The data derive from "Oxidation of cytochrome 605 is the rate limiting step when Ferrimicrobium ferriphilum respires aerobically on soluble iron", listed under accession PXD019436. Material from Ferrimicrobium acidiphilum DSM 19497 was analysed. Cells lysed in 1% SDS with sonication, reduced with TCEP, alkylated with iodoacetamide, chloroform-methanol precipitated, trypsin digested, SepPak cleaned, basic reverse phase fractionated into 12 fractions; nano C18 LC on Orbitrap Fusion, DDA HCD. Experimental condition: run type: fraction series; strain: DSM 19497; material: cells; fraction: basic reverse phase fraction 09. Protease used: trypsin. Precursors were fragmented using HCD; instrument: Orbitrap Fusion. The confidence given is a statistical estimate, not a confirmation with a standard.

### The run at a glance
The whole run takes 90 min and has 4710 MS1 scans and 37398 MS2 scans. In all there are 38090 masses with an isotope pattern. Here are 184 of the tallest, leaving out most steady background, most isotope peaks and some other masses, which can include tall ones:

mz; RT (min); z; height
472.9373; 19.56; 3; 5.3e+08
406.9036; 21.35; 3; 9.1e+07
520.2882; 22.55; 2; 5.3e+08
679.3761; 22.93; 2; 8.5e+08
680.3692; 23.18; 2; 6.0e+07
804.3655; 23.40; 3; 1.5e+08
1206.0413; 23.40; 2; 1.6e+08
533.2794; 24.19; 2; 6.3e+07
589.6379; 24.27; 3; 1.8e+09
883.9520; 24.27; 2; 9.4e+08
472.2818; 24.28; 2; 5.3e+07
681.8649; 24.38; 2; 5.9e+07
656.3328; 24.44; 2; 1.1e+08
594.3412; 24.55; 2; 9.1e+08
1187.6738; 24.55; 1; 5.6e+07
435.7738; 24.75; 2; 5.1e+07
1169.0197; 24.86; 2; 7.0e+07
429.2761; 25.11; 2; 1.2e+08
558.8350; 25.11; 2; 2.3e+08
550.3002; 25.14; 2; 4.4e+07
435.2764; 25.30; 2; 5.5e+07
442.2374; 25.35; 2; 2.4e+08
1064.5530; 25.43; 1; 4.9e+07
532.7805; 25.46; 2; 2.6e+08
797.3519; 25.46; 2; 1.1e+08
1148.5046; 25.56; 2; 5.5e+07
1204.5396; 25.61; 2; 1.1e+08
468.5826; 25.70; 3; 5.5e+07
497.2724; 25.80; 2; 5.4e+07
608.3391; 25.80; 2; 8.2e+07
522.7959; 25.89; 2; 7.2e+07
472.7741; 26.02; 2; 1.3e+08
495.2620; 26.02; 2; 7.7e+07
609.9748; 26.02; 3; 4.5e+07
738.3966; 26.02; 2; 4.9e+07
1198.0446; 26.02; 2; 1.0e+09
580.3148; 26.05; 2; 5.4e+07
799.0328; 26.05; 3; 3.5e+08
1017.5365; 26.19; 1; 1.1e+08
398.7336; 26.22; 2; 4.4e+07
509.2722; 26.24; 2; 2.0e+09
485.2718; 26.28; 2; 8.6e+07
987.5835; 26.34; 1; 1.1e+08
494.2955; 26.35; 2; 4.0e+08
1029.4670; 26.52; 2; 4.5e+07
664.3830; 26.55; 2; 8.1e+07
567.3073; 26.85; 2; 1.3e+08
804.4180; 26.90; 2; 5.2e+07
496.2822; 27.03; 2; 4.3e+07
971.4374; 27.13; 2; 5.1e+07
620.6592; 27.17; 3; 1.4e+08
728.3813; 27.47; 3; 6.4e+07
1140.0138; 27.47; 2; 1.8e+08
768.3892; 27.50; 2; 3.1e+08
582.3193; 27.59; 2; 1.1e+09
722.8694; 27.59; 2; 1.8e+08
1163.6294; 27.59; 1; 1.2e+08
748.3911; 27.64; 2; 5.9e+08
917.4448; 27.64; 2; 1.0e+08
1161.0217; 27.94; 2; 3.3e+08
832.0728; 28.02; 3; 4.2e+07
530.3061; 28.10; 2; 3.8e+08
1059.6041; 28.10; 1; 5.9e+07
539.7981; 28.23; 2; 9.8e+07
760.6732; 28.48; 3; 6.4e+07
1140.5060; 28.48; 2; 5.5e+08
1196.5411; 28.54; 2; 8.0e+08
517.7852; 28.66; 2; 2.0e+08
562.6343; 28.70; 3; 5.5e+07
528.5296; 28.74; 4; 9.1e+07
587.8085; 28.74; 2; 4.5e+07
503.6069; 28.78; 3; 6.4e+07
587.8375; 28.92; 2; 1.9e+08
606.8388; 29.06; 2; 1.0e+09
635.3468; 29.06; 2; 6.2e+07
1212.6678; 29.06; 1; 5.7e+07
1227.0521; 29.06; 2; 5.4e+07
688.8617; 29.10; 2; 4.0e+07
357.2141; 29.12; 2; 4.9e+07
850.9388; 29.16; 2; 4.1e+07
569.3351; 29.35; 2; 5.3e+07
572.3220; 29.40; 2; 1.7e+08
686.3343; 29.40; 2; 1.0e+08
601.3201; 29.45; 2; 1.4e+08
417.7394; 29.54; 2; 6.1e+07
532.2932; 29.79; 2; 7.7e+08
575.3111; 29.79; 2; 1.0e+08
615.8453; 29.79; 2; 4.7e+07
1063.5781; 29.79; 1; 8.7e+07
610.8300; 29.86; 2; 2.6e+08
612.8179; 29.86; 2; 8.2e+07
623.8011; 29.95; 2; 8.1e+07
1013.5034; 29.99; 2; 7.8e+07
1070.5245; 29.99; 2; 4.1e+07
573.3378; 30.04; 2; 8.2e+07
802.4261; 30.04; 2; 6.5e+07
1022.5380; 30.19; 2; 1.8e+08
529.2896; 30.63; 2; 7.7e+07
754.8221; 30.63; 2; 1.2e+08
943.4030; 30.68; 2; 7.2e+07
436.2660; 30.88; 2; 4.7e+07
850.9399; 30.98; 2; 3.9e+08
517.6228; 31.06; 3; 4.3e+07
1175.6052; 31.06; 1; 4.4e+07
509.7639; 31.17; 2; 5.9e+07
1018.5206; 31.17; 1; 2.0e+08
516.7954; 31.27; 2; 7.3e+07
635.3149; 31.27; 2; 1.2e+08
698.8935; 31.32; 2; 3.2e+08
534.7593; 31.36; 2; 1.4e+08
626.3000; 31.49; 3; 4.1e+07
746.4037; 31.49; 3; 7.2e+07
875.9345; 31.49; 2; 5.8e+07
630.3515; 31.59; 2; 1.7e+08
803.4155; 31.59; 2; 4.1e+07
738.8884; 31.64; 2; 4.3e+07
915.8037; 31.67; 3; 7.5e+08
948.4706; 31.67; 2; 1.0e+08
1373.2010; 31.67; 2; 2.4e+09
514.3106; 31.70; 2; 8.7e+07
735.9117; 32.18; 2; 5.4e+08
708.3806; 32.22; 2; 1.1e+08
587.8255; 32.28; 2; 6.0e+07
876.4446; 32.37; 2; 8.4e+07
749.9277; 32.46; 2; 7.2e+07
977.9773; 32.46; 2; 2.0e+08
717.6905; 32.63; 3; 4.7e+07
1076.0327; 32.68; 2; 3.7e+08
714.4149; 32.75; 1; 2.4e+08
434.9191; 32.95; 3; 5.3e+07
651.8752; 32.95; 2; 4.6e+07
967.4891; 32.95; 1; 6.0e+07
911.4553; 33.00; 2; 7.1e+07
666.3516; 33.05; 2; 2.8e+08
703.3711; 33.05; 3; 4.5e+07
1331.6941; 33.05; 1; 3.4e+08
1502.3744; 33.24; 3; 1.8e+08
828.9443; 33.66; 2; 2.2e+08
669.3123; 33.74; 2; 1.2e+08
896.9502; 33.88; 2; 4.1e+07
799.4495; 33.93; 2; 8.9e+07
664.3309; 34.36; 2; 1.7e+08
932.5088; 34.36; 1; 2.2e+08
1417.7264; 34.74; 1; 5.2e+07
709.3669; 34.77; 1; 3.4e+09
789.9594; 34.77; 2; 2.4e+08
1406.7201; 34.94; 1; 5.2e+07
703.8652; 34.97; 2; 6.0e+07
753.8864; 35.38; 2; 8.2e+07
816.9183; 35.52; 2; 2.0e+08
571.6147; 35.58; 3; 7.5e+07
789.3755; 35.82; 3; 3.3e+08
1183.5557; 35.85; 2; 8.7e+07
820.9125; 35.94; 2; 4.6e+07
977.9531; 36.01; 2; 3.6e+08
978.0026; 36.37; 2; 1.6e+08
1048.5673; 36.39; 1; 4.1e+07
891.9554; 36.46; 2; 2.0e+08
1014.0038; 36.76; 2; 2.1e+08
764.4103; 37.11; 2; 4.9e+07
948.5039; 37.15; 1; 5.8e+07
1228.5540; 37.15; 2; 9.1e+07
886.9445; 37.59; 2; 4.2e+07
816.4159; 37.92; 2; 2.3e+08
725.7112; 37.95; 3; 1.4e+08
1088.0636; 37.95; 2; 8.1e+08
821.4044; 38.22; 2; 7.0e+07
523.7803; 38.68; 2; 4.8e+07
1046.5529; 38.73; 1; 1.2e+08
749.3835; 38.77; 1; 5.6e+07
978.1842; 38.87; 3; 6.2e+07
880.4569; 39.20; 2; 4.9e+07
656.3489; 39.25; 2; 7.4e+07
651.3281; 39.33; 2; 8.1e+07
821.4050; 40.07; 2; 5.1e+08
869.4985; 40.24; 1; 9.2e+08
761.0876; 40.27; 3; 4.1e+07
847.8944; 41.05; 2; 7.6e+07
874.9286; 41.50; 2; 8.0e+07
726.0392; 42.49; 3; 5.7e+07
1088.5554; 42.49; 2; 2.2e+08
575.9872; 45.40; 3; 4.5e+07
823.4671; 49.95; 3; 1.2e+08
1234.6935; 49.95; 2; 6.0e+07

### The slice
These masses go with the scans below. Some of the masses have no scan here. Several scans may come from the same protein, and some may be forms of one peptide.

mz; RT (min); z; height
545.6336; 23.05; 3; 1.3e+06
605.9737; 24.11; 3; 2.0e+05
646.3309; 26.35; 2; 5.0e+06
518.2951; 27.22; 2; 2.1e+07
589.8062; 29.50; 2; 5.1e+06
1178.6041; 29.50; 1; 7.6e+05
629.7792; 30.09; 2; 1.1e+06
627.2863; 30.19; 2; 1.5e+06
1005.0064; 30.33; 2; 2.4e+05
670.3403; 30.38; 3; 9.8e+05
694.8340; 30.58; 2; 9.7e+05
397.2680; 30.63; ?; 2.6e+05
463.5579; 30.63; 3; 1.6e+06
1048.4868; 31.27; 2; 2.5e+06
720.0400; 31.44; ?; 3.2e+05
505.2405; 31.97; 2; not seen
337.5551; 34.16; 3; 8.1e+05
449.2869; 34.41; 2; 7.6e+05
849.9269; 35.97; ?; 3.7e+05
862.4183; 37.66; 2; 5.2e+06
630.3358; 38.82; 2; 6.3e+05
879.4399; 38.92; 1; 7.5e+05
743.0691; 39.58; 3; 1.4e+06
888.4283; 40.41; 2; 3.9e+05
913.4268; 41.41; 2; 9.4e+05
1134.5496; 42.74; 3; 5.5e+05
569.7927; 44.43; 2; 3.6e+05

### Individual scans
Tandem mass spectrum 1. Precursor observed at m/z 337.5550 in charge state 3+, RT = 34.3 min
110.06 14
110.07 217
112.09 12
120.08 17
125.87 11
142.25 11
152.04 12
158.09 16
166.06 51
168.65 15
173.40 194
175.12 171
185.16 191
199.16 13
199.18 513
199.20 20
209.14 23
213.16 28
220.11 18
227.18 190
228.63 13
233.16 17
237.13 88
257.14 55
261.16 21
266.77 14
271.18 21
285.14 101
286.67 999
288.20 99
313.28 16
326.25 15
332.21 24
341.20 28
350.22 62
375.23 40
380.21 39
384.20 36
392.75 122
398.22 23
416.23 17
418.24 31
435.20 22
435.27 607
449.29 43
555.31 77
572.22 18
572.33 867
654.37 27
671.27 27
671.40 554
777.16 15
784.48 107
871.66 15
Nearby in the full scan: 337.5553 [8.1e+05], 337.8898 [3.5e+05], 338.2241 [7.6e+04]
Assigned peaks: {"110.07": "H immonium", "112.09": "R-NH3 immonium", "120.08": "F immonium", "158.09": "y1-NH3", "175.12": "y1", "185.16": "internal-LV-CO", "199.18": "a2", "209.14": "internal-VH-CO", "213.16": "internal-LV", "227.18": "b2", "233.16": "internal-FL-CO", "237.13": "internal-VH", "257.14": "internal-HF-CO", "261.16": "internal-FL", "271.18": "y2-NH3", "285.14": "internal-HF", "286.67": "y4++", "288.20": "y2", "350.22": "internal-LVH", "384.20": "internal-VHF", "392.75": "y6++", "398.22": "internal-HFL", "418.24": "y3-NH3", "435.27": "y3", "449.29": "y7++", "555.31": "y4-NH3", "572.33": "y4", "654.37": "y5-NH3", "671.40": "y5", "784.48": "y6"}
Call: LLLVHFLR
ID confidence: 99%
Next best: -
From: Carbon monoxide dehydrogenase small chain (cutS, A0A0D8FW06)

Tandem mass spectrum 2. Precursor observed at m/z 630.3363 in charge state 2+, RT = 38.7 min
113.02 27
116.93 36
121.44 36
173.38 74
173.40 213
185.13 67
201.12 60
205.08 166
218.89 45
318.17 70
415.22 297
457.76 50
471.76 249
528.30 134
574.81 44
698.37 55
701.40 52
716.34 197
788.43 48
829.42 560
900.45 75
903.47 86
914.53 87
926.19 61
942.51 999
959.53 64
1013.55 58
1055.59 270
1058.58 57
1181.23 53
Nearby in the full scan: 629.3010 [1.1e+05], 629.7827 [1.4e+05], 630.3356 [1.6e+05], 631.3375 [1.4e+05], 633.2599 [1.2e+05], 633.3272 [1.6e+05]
Assigned peaks: {"185.13": "internal-LA", "205.08": "y2", "318.17": "y3", "415.22": "b7++", "471.76": "b8++", "528.30": "b9++", "716.34": "b6", "829.42": "b7", "942.51": "b8", "1055.59": "b9"}
Call: FRDPAELLLAD
ID confidence: 80%
Next best: anything else [20%]
From: Acetyl-coenzyme A synthetase (acsA3, A0A0D8FSF9), if the peptide is right

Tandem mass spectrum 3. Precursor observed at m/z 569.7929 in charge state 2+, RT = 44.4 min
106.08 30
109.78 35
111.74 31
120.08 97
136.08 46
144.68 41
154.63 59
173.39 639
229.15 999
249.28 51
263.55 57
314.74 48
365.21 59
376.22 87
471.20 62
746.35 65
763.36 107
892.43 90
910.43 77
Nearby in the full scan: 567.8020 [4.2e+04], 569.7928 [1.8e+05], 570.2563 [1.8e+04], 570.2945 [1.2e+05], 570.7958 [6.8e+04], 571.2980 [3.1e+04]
Assigned peaks: {"120.08": "F immonium", "136.08": "Y immonium", "229.15": "y2", "376.22": "y3", "746.35": "b7-NH3", "763.36": "b7", "892.43": "b8-H2O", "910.43": "b8"}
Call: QASELAYFPL
ID confidence: 55%
Next best: anything else [45%]
From: L-lysine--8-amino-7-oxononanoate transaminase (bioK1, A0A0D8FYE0), if the peptide is right

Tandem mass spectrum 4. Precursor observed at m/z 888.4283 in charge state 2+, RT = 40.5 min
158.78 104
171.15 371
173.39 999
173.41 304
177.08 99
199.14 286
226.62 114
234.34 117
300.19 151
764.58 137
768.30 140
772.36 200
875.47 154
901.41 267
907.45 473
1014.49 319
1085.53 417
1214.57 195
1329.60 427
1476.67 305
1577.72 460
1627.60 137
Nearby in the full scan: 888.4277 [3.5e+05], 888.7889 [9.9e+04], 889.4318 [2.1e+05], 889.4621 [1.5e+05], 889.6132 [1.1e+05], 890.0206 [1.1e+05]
Assigned peaks: {"171.15": "a2", "199.14": "b2", "300.19": "b3", "772.36": "y7", "901.41": "y8", "1014.49": "y9", "1085.53": "y10", "1214.57": "y11", "1329.60": "y12", "1476.67": "y13", "1577.72": "y14"}
Call: VVTFDEAIEGDHPLSF
ID confidence: 99%
Next best: -
From: Acetyl-coenzyme A synthetase (acsA3, A0A0D8FSF9)

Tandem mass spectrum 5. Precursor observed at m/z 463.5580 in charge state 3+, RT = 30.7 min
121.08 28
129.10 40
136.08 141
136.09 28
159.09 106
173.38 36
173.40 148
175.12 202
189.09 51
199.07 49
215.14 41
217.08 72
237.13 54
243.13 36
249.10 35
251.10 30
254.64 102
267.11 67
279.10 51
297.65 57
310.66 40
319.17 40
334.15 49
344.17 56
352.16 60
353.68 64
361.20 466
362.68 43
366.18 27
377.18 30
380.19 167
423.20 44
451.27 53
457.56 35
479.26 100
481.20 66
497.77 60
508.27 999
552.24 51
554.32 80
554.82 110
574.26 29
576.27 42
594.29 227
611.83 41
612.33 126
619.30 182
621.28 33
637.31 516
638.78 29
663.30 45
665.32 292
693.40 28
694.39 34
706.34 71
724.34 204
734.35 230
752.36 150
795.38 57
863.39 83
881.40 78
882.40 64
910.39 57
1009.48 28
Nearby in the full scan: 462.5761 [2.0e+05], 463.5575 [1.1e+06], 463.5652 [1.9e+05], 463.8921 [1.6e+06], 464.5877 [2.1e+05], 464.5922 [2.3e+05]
Assigned peaks: {"159.09": "W immonium", "175.12": "y1", "189.09": "internal-SE-CO", "199.07": "internal-SE-H2O", "215.14": "a2", "217.08": "internal-SE", "237.13": "internal-HV", "243.13": "b2", "249.10": "internal-EH-H2O", "254.64": "y3++", "267.11": "internal-EH", "297.65": "b5++", "334.15": "internal-FW", "344.17": "y2-NH3", "352.16": "internal-HVD", "361.20": "y2", "366.18": "internal-EHV", "380.19": "b3", "423.20": "internal-HVDA", "451.27": "a4", "457.56": "parent-H2O+++", "479.26": "b4", "481.20": "internal-EHVD", "508.27": "y3", "576.27": "b5-H2O", "594.29": "b5", "619.30": "y4-H2O", "637.31": "y4", "665.32": "b6", "706.34": "y5-H2O", "724.34": "y5", "734.35": "b7-H2O", "752.36": "b7", "795.38": "y6", "863.39": "b8-H2O", "881.40": "b8", "1009.48": "y8"}
Call: LEHVDASEFWR
ID confidence: 99%
Next best: -
From: Acetyl-coenzyme A synthetase (acsA3, A0A0D8FSF9)

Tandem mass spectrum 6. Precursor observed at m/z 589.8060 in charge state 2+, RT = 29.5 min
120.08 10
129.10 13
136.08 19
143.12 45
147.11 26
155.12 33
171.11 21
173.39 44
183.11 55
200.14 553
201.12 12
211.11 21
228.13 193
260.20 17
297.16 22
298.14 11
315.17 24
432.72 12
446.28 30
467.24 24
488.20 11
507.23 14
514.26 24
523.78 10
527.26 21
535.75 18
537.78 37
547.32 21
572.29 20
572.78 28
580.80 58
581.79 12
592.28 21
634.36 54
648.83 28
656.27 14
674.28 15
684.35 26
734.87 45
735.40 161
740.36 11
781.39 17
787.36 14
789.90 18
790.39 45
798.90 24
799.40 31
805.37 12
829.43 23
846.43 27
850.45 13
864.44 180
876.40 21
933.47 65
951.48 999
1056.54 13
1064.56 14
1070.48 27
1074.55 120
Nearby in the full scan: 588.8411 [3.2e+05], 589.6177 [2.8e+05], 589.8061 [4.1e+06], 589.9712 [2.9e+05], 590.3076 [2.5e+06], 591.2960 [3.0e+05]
Assigned peaks: {"129.10": "y1-H2O", "147.11": "y1", "183.11": "internal-LS-H2O", "200.14": "a2", "201.12": "internal-LS", "211.11": "b2-NH3", "228.13": "b2", "260.20": "y2", "297.16": "b3-H2O", "298.14": "b3-NH3", "315.17": "b3", "446.28": "y3", "467.24": "y8-H2O++", "523.78": "y9-H2O++", "547.32": "y4", "580.80": "parent-H2O++", "634.36": "y5", "735.40": "y6", "846.43": "y7-H2O", "864.44": "y7", "933.47": "y8-H2O", "951.48": "y8", "1064.56": "y9"}
Call: NLSETSTWLK
ID confidence: 99%
Next best: -
From: Depupylase (dop, A0A0D8FXJ8)

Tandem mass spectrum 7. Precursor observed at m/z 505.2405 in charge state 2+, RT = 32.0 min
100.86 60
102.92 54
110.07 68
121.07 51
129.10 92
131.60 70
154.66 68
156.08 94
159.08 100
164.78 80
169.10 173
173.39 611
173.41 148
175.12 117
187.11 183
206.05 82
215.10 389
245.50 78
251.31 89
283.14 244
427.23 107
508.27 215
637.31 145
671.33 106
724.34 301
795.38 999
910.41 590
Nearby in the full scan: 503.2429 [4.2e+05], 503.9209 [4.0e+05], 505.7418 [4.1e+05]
Relative to scan 5, this peptide measures about 379.19 Da lighter. The peaks in common include scan 5's y1, y3, y4, y5 and y6. Moved by the same mass: that scan's b5 to 215.10 (b2 here).
Assigned peaks: {"159.08": "internal-AS", "175.12": "y1", "187.11": "a2", "215.10": "b2", "508.27": "y3", "637.31": "y4", "724.34": "y5", "795.38": "y6", "910.41": "y7"}
Call: VDASEFWR
ID confidence: 99%
Next best: -
From: Acetyl-coenzyme A synthetase (acsA3, A0A0D8FSF9)

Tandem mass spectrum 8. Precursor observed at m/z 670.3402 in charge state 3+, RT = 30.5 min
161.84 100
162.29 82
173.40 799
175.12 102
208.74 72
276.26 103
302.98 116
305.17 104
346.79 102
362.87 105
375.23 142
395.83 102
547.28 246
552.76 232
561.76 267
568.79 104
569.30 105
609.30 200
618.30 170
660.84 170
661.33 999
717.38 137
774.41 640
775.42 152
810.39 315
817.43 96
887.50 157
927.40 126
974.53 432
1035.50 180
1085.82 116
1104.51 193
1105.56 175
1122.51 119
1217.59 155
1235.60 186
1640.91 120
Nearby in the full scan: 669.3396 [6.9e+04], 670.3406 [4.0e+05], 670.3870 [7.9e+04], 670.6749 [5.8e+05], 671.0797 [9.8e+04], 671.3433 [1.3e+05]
Assigned peaks: {"175.12": "y1", "375.23": "y3", "547.28": "y5", "552.76": "b11-H2O++", "561.76": "b11++", "609.30": "b12-H2O++", "618.30": "b12++", "661.33": "y6", "774.41": "y7", "810.39": "b8", "887.50": "y8", "974.53": "y9", "1035.50": "b10", "1104.51": "b11-H2O", "1122.51": "b11", "1217.59": "b12-H2O", "1235.60": "b12"}
Call: SSQVGHVDPQSLINGDSLR
ID confidence: 90%
Next best: -
From: Acetyl-coenzyme A synthetase (acsA3, A0A0D8FSF9)

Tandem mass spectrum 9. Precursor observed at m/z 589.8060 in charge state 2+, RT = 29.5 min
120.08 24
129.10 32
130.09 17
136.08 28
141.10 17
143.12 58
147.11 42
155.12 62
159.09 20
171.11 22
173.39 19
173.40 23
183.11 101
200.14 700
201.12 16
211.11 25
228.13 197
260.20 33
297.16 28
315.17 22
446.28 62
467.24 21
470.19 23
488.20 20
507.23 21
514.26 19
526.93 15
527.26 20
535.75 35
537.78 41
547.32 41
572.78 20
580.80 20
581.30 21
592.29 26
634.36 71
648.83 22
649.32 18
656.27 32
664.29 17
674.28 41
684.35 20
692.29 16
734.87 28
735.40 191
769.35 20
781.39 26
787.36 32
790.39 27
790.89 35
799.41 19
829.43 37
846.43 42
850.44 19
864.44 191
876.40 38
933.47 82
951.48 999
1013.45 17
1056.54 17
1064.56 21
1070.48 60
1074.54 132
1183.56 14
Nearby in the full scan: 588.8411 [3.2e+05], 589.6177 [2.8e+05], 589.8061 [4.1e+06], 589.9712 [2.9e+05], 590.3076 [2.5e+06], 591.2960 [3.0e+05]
The same precursor as scan 6 and at about the same time. Recurring here: that scan's y2, y3, y4, y5, y6, y7, y8 and y9.
Assigned peaks: {"129.10": "y1-H2O", "130.09": "y1-NH3", "147.11": "y1", "159.09": "W immonium", "183.11": "internal-LS-H2O", "200.14": "a2", "201.12": "internal-LS", "211.11": "b2-NH3", "228.13": "b2", "260.20": "y2", "297.16": "b3-H2O", "315.17": "b3", "446.28": "y3", "467.24": "y8-H2O++", "547.32": "y4", "580.80": "parent-H2O++", "581.30": "parent-H2O++ 13C", "634.36": "y5", "735.40": "y6", "846.43": "y7-H2O", "864.44": "y7", "933.47": "y8-H2O", "951.48": "y8", "1064.56": "y9"}
Call: NLSETSTWLK
ID confidence: 99%
Next best: -
From: Depupylase (dop, A0A0D8FXJ8)

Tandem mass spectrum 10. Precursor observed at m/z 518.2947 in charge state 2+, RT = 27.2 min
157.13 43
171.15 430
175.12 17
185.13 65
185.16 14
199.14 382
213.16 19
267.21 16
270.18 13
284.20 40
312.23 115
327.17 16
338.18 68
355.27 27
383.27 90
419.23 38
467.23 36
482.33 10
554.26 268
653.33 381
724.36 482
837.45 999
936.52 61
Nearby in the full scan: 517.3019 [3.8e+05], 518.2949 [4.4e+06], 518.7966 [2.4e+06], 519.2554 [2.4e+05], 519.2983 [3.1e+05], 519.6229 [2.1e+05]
Assigned peaks: {"157.13": "internal-LA-CO", "171.15": "a2", "175.12": "y1", "185.13": "internal-LA", "185.16": "internal-VL-CO", "199.14": "b2", "213.16": "internal-VL", "284.20": "internal-VLA", "312.23": "b3", "327.17": "y5++", "338.18": "y2", "355.27": "a4", "383.27": "b4", "419.23": "y7++", "467.23": "y3", "482.33": "b5", "554.26": "y4", "653.33": "y5", "724.36": "y6", "837.45": "y7", "936.52": "y8"}
Call: VVLAVSEYR
ID confidence: 99%
Next best: -
From: Acetyl-coenzyme A synthetase (acsA3, A0A0D8FSF9)

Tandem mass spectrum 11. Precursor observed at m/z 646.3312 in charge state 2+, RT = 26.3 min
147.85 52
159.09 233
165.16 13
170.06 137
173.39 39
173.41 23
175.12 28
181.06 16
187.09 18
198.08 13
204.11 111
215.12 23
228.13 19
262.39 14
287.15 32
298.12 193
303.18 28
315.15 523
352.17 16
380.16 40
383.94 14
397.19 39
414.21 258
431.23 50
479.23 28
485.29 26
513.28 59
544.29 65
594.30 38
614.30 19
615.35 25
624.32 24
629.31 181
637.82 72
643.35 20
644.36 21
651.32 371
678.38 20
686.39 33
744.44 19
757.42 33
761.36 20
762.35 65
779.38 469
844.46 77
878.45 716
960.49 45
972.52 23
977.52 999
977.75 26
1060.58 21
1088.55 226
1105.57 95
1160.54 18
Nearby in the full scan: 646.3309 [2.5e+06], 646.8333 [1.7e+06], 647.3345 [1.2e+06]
Assigned peaks: {"159.09": "W immonium", "175.12": "y1", "228.13": "internal-QV", "287.15": "a2", "298.12": "b2-NH3", "303.18": "y2", "315.15": "b2", "397.19": "b3-NH3", "414.21": "b3", "431.23": "y3", "485.29": "a4", "513.28": "b4", "594.30": "y4", "637.82": "parent-NH3++", "651.32": "y5", "762.35": "y6-NH3", "779.38": "y6", "878.45": "y7", "960.49": "y8-NH3", "977.52": "y8", "1088.55": "y9-NH3", "1105.57": "y9"}
Call: WQVVQGYQQR
ID confidence: 99%
Next best: -
From: Depupylase (dop, A0A0D8FXJ8)

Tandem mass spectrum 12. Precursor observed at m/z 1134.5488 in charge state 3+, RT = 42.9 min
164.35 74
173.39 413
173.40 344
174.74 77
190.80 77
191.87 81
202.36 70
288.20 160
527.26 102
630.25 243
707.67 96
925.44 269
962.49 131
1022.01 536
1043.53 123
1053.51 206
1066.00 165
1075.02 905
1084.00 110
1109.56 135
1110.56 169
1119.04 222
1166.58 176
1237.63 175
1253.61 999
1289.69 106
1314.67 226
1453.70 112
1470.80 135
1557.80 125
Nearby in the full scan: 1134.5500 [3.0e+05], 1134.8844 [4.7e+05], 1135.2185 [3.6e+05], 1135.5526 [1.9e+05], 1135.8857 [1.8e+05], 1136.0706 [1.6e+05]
Assigned peaks: {"288.20": "y2", "527.26": "b10++", "630.25": "b6", "925.44": "b9", "962.49": "y8", "1053.51": "b10", "1066.00": "y18-H2O++", "1075.02": "y18++", "1109.56": "y9", "1110.56": "y9 13C", "1166.58": "b11", "1237.63": "y10", "1253.61": "b12", "1453.70": "y12"}
Call: ADDRGDPVVQLSPPLVC(+57.02)ESEQFDEM(+15.99)VAILR
ID confidence: 90%
Next best: -
From: L-lysine--8-amino-7-oxononanoate transaminase (bioK1, A0A0D8FYE0)

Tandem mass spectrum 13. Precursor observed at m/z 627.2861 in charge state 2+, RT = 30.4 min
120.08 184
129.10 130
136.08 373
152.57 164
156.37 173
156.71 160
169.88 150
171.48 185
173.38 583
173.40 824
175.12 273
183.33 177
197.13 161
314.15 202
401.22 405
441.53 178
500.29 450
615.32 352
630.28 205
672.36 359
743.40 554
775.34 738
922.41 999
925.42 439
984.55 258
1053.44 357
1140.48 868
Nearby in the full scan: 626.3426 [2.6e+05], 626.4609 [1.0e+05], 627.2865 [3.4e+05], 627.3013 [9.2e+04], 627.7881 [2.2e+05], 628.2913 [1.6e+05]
Assigned peaks: {"120.08": "F immonium", "175.12": "y1", "197.13": "internal-VP", "314.15": "b3-H2O", "401.22": "y3", "500.29": "y4", "615.32": "y5", "775.34": "y6", "922.41": "y7", "1053.44": "y8", "1140.48": "y9"}
Call: ISMFC(+57.02)DVPER
ID confidence: 99%
Next best: -
From: CTP synthase (pyrG, A0A0D8FXI0)

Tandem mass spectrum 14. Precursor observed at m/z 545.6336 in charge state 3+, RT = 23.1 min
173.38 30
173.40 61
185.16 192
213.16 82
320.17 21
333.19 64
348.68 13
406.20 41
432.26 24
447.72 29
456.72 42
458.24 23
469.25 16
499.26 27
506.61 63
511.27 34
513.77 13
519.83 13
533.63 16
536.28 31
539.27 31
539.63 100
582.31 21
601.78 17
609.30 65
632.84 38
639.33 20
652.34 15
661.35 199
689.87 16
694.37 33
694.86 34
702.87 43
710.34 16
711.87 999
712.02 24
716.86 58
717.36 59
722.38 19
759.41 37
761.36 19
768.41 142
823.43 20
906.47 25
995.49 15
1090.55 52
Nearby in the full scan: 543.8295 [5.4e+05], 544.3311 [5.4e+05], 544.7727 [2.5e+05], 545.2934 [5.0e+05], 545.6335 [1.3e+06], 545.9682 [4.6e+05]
Assigned peaks: {"185.16": "a2", "213.16": "b2", "333.19": "y3", "539.63": "parent-H2O+++", "582.31": "y10++", "632.84": "y11++", "652.34": "y12-H2O++", "661.35": "y12++", "702.87": "y13-H2O++", "710.34": "y6", "711.87": "y13++", "722.38": "b14-NH3++", "759.41": "y14-H2O++", "768.41": "y14++", "906.47": "y8"}
Call: VLTGTTRPVYVDGTR
ID confidence: 99%
Next best: -
From: Leucine-binding protein domain-containing protein (FEAC_01550, A0A0D8FY18)

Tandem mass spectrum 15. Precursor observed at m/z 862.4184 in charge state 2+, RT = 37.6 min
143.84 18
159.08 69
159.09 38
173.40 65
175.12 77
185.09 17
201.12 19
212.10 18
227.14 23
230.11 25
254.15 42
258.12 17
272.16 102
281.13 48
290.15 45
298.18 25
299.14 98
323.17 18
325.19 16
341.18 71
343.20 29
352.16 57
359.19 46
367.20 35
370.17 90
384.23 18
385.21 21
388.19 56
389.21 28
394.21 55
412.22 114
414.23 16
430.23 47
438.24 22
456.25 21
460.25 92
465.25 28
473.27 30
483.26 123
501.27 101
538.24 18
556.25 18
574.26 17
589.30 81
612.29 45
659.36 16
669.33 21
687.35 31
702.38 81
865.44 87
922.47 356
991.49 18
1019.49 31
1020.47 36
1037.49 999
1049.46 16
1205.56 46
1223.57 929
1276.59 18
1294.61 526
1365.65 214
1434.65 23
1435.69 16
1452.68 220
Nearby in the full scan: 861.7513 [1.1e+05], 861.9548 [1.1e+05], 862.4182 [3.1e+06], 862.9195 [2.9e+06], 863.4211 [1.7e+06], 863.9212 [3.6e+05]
Assigned peaks: {"159.08": "b2", "159.09": "W immonium", "175.12": "y1", "201.12": "internal-LS", "212.10": "internal-SAA-H2O", "230.11": "internal-SAA", "254.15": "b3-H2O", "258.12": "internal-AW", "272.16": "b3", "290.15": "y2", "341.18": "b4-H2O", "343.20": "internal-ALSA", "359.19": "b4", "389.21": "y3", "412.22": "b5-H2O", "430.23": "b5", "460.25": "y4", "473.27": "a6", "483.26": "b6-H2O", "501.27": "b6", "589.30": "y5", "612.29": "y10++", "659.36": "a7", "669.33": "b7-H2O", "687.35": "b7", "702.38": "y6", "865.44": "y7", "922.47": "y8", "1019.49": "y9-H2O", "1020.47": "y9-NH3", "1037.49": "y9", "1205.56": "y10-H2O", "1223.57": "y10", "1276.59": "y11-H2O", "1294.61": "y11", "1365.65": "y12", "1452.68": "y13"}
Call: SALSAAWN(+0.98)GYLEAVDR
ID confidence: 99%
Next best: -
From: Leucine-binding protein domain-containing protein (FEAC_01550, A0A0D8FY18)

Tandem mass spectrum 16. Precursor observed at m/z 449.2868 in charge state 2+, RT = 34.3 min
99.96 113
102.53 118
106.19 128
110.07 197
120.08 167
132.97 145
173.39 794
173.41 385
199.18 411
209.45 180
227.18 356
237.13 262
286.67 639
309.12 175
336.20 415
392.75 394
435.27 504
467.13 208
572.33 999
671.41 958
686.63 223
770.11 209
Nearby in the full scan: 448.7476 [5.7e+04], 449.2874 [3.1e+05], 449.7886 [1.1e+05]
Compared with scan 1, the neutral mass is about 113.08 Da lighter. Recurring here: that scan's b2, y3, y4, y4++, y5 and y6++.
Assigned peaks: {"110.07": "H immonium", "120.08": "F immonium", "199.18": "a2", "227.18": "b2", "237.13": "internal-VH", "286.67": "y4++", "336.20": "y5++", "392.75": "y6++", "435.27": "y3", "572.33": "y4", "671.41": "y5"}
Call: LLVHFLR
ID confidence: 98%
Next best: -
From: Carbon monoxide dehydrogenase small chain (cutS, A0A0D8FW06)

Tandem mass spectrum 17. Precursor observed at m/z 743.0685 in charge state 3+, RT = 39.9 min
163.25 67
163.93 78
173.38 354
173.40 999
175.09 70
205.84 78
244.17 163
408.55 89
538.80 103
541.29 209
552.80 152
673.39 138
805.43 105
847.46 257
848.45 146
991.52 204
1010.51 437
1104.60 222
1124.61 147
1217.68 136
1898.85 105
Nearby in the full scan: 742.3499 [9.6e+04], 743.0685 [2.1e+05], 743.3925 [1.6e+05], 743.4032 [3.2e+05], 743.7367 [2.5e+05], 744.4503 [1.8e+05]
Assigned peaks: {"244.17": "y2", "552.80": "b9++", "673.39": "y7", "805.43": "b7", "847.46": "y9", "991.52": "b8", "1010.51": "y10", "1104.60": "b9", "1217.68": "b10"}
Call: VPFNHPLWILYSSGTTGIPK
ID confidence: 90%
Next best: -
From: Acetyl-coenzyme A synthetase (acsA3, A0A0D8FSF9)

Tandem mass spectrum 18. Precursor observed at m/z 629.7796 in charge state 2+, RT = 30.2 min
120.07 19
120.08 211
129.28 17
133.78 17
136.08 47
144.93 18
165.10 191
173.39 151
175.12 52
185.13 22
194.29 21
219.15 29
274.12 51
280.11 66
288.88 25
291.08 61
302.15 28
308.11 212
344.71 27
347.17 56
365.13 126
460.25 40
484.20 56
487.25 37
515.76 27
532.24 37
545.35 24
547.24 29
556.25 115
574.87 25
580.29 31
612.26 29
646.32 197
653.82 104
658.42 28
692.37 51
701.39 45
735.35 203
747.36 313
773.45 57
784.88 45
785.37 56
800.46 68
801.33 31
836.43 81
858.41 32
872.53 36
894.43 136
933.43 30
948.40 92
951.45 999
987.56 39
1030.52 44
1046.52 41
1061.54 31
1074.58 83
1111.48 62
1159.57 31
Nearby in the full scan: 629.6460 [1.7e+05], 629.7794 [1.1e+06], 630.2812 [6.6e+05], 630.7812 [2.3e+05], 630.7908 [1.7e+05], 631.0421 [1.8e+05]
Assigned peaks: {"120.08": "F immonium", "175.12": "y1", "280.11": "a2", "308.11": "b2", "347.17": "y3", "365.13": "b3", "460.25": "y4", "547.24": "y10-H2O++", "556.25": "y10++", "646.32": "y6", "747.36": "y7", "894.43": "y8", "933.43": "y9-H2O", "951.45": "y9", "1111.48": "y10"}
Call: FC(+57.02)GFTGELGDR
ID confidence: 99%
Next best: -
From: Acetyl-coenzyme A synthetase (acsA3, A0A0D8FSF9)

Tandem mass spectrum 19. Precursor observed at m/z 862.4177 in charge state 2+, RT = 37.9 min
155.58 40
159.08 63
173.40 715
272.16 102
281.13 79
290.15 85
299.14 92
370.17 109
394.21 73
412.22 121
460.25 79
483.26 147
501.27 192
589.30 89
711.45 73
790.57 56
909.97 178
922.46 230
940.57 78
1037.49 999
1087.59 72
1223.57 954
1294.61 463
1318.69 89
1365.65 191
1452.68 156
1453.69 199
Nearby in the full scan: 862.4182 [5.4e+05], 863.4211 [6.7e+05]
Same precursor as scan 15 and at about the same time. Shared peaks include scan 15's y4, y5, y8, y9, y10, y11, y12 and y13.
Assigned peaks: {"159.08": "b2", "272.16": "b3", "290.15": "y2", "412.22": "b5-H2O", "460.25": "y4", "483.26": "b6-H2O", "501.27": "b6", "589.30": "y5", "922.46": "y8", "1037.49": "y9", "1223.57": "y10", "1294.61": "y11", "1365.65": "y12", "1452.68": "y13", "1453.69": "y13 13C"}
Call: SALSAAWN(+0.98)GYLEAVDR
ID confidence: 99%
Next best: -
From: Leucine-binding protein domain-containing protein (FEAC_01550, A0A0D8FY18)

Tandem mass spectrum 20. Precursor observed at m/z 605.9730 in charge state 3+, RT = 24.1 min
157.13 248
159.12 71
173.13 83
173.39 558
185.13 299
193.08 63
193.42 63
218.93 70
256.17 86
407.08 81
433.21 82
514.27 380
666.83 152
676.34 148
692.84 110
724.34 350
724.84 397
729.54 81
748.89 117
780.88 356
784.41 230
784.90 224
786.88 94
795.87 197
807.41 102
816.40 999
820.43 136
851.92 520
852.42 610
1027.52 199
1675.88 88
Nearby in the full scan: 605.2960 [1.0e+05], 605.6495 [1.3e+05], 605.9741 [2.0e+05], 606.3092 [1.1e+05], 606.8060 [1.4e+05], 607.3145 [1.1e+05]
Assigned peaks: {"157.13": "a2", "185.13": "b2", "256.17": "b3", "666.83": "y10++", "676.34": "y5", "724.34": "y11++", "724.84": "y11++ 13C", "780.88": "y12++", "816.40": "y13++", "851.92": "y14++", "852.42": "y14++ 13C"}
Call: LAAIDLQYHDM(+15.99)RPEK
ID confidence: 90%
Next best: -
From: Depupylase (dop, A0A0D8FXJ8)

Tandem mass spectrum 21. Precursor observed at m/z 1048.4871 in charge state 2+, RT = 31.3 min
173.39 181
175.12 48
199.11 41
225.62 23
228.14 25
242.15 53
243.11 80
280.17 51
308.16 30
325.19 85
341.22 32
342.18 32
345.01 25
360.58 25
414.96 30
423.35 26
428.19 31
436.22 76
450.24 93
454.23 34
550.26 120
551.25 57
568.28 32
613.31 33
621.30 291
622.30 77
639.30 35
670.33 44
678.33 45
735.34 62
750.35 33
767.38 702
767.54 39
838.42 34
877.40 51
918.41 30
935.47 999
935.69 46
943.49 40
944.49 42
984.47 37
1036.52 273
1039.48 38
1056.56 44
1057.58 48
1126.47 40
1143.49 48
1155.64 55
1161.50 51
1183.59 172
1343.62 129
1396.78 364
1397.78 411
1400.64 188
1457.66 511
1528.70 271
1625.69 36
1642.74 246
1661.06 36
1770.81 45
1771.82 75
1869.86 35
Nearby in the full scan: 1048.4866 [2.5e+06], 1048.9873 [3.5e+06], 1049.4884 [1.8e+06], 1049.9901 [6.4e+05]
Assigned peaks: {"175.12": "y1", "199.11": "a2", "228.14": "internal-VQ", "243.11": "internal-QN", "308.16": "b3-H2O", "325.19": "internal-PVQ", "342.18": "internal-VQN", "436.22": "b4-H2O", "450.24": "y3", "454.23": "b4", "550.26": "b5-H2O", "551.25": "b5-NH3", "568.28": "b5", "613.31": "y4", "621.30": "b6-H2O", "639.30": "b6", "670.33": "y5", "678.33": "b7-H2O", "735.34": "b8-H2O", "750.35": "y6-NH3", "767.38": "y6", "838.42": "y7", "935.47": "y8", "1036.52": "y9", "1039.48": "parent-H2O++", "1143.49": "b11-H2O", "1161.50": "b11", "1183.59": "y10", "1343.62": "y11", "1400.64": "y12", "1457.66": "y13", "1528.70": "y14", "1642.74": "y15", "1770.81": "y16", "1771.82": "y16 13C", "1869.86": "y17"}
Call: EPVQNAGGC(+57.02)FTPAPGYFQR
ID confidence: 99%
Next best: -
From: L-lysine--8-amino-7-oxononanoate transaminase (bioK1, A0A0D8FYE0)

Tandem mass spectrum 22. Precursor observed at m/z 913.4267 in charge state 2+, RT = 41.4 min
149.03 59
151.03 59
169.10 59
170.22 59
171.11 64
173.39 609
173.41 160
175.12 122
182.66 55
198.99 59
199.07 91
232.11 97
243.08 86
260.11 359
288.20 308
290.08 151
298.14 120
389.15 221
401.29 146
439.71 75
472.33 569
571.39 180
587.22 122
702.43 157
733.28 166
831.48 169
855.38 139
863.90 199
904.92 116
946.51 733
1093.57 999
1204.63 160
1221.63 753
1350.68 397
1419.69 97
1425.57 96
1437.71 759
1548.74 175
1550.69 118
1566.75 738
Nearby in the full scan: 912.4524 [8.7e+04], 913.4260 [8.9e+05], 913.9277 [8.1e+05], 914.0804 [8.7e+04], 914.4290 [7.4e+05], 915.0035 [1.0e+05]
Assigned peaks: {"175.12": "y1", "232.11": "a2", "260.11": "b2", "288.20": "y2", "290.08": "internal-C(+57.02)E", "389.15": "b3", "401.29": "y3", "472.33": "y4", "571.39": "y5", "587.22": "b5-H2O", "702.43": "y6", "733.28": "b6", "831.48": "y7", "855.38": "y14-NH3++", "863.90": "y14++", "904.92": "parent-NH3++", "946.51": "y8", "1093.57": "y9", "1221.63": "y10", "1350.68": "y11", "1419.69": "y12-H2O", "1425.57": "b12", "1437.71": "y12", "1548.74": "y13-H2O", "1566.75": "y13"}
Call: VC(+57.02)ESEQFDEMVAILR
ID confidence: 99%
Next best: -
From: L-lysine--8-amino-7-oxononanoate transaminase (bioK1, A0A0D8FYE0)

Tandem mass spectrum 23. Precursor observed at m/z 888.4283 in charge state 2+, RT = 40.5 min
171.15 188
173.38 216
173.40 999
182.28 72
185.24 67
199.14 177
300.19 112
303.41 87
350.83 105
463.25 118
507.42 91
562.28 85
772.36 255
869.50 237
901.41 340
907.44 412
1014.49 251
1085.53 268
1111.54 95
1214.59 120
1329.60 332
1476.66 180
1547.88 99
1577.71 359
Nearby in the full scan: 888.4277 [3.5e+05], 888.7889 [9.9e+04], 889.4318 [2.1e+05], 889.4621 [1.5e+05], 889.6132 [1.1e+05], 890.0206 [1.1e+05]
Same precursor as scan 4 and at about the same time. Shared peaks include scan 4's b3, y7, y8, y9, y10, y12, y13 and y14.
Assigned peaks: {"171.15": "a2", "199.14": "b2", "300.19": "b3", "463.25": "y4", "562.28": "b5", "772.36": "y7", "901.41": "y8", "1014.49": "y9", "1085.53": "y10", "1329.60": "y12", "1476.66": "y13", "1577.71": "y14"}
Call: VVTFDEAIEGDHPLSF
ID confidence: 99%
Next best: -
From: Acetyl-coenzyme A synthetase (acsA3, A0A0D8FSF9)

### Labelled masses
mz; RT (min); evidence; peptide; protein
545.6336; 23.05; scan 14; VLTGTTRPVYVDGTR; Leucine-binding protein domain-containing protein (A0A0D8FY18)
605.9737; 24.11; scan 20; LAAIDLQYHDM(+15.99)RPEK; dop
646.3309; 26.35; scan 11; WQVVQGYQQR; dop
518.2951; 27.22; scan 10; VVLAVSEYR; acsA3
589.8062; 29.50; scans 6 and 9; NLSETSTWLK; dop
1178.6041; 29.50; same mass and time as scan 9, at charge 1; NLSETSTWLK; dop
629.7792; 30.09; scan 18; FC(+57.02)GFTGELGDR; acsA3
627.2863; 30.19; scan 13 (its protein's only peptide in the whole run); ISMFC(+57.02)DVPER; pyrG (rests on one peptide)
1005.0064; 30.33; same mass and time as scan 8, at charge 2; SSQVGHVDPQSLINGDSLR; acsA3
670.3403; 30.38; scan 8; SSQVGHVDPQSLINGDSLR; acsA3
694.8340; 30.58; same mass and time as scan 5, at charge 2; LEHVDASEFWR; acsA3
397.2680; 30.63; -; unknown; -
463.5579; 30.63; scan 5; LEHVDASEFWR; acsA3
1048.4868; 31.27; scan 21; EPVQNAGGC(+57.02)FTPAPGYFQR; bioK1
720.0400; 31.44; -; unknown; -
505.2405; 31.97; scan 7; VDASEFWR; acsA3
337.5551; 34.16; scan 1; LLLVHFLR; cutS
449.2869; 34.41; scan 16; LLVHFLR; cutS
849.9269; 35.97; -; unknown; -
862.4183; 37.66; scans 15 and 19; SALSAAWN(+0.98)GYLEAVDR; Leucine-binding protein domain-containing protein (A0A0D8FY18)
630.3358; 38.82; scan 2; FRDPAELLLAD (uncertain); acsA3, if the peptide is right
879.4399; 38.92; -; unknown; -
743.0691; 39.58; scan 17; VPFNHPLWILYSSGTTGIPK; acsA3
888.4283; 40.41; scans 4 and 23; VVTFDEAIEGDHPLSF; acsA3
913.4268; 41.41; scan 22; VC(+57.02)ESEQFDEMVAILR; bioK1
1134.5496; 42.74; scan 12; ADDRGDPVVQLSPPLVC(+57.02)ESEQFDEM(+15.99)VAILR; bioK1
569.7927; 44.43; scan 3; QASELAYFPL (uncertain); bioK1, if the peptide is right

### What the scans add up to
- Scans 1 and 16: 2 peptides of Carbon monoxide dehydrogenase small chain (cutS, A0A0D8FW06). These scans cover residues 20-27 of its 160 residues.
- Scans 4, 5, 7, 8, 10, 17, 18 and 23: 7 peptides of Acetyl-coenzyme A synthetase (acsA3, A0A0D8FSF9). These scans cover residues 59-69, 111-121, 188-196, 237-252, 255-274 and 363-381 of its 648 residues. Scan 2 may belong here too.
- Scans 6, 9, 11 and 20: 3 peptides of Depupylase (dop, A0A0D8FXJ8). These scans cover residues 246-255, 368-377 and 387-401 of its 497 residues.
- Scans 12, 21 and 22: 3 peptides of L-lysine--8-amino-7-oxononanoate transaminase (bioK1, A0A0D8FYE0). These scans cover residues 221-239 and 414-443 of its 453 residues. Scan 3 may belong here too.
- Scans 14, 15 and 19: 2 peptides of Leucine-binding protein domain-containing protein (FEAC_01550, A0A0D8FY18). These scans cover residues 282-297 and 364-378 of its 392 residues.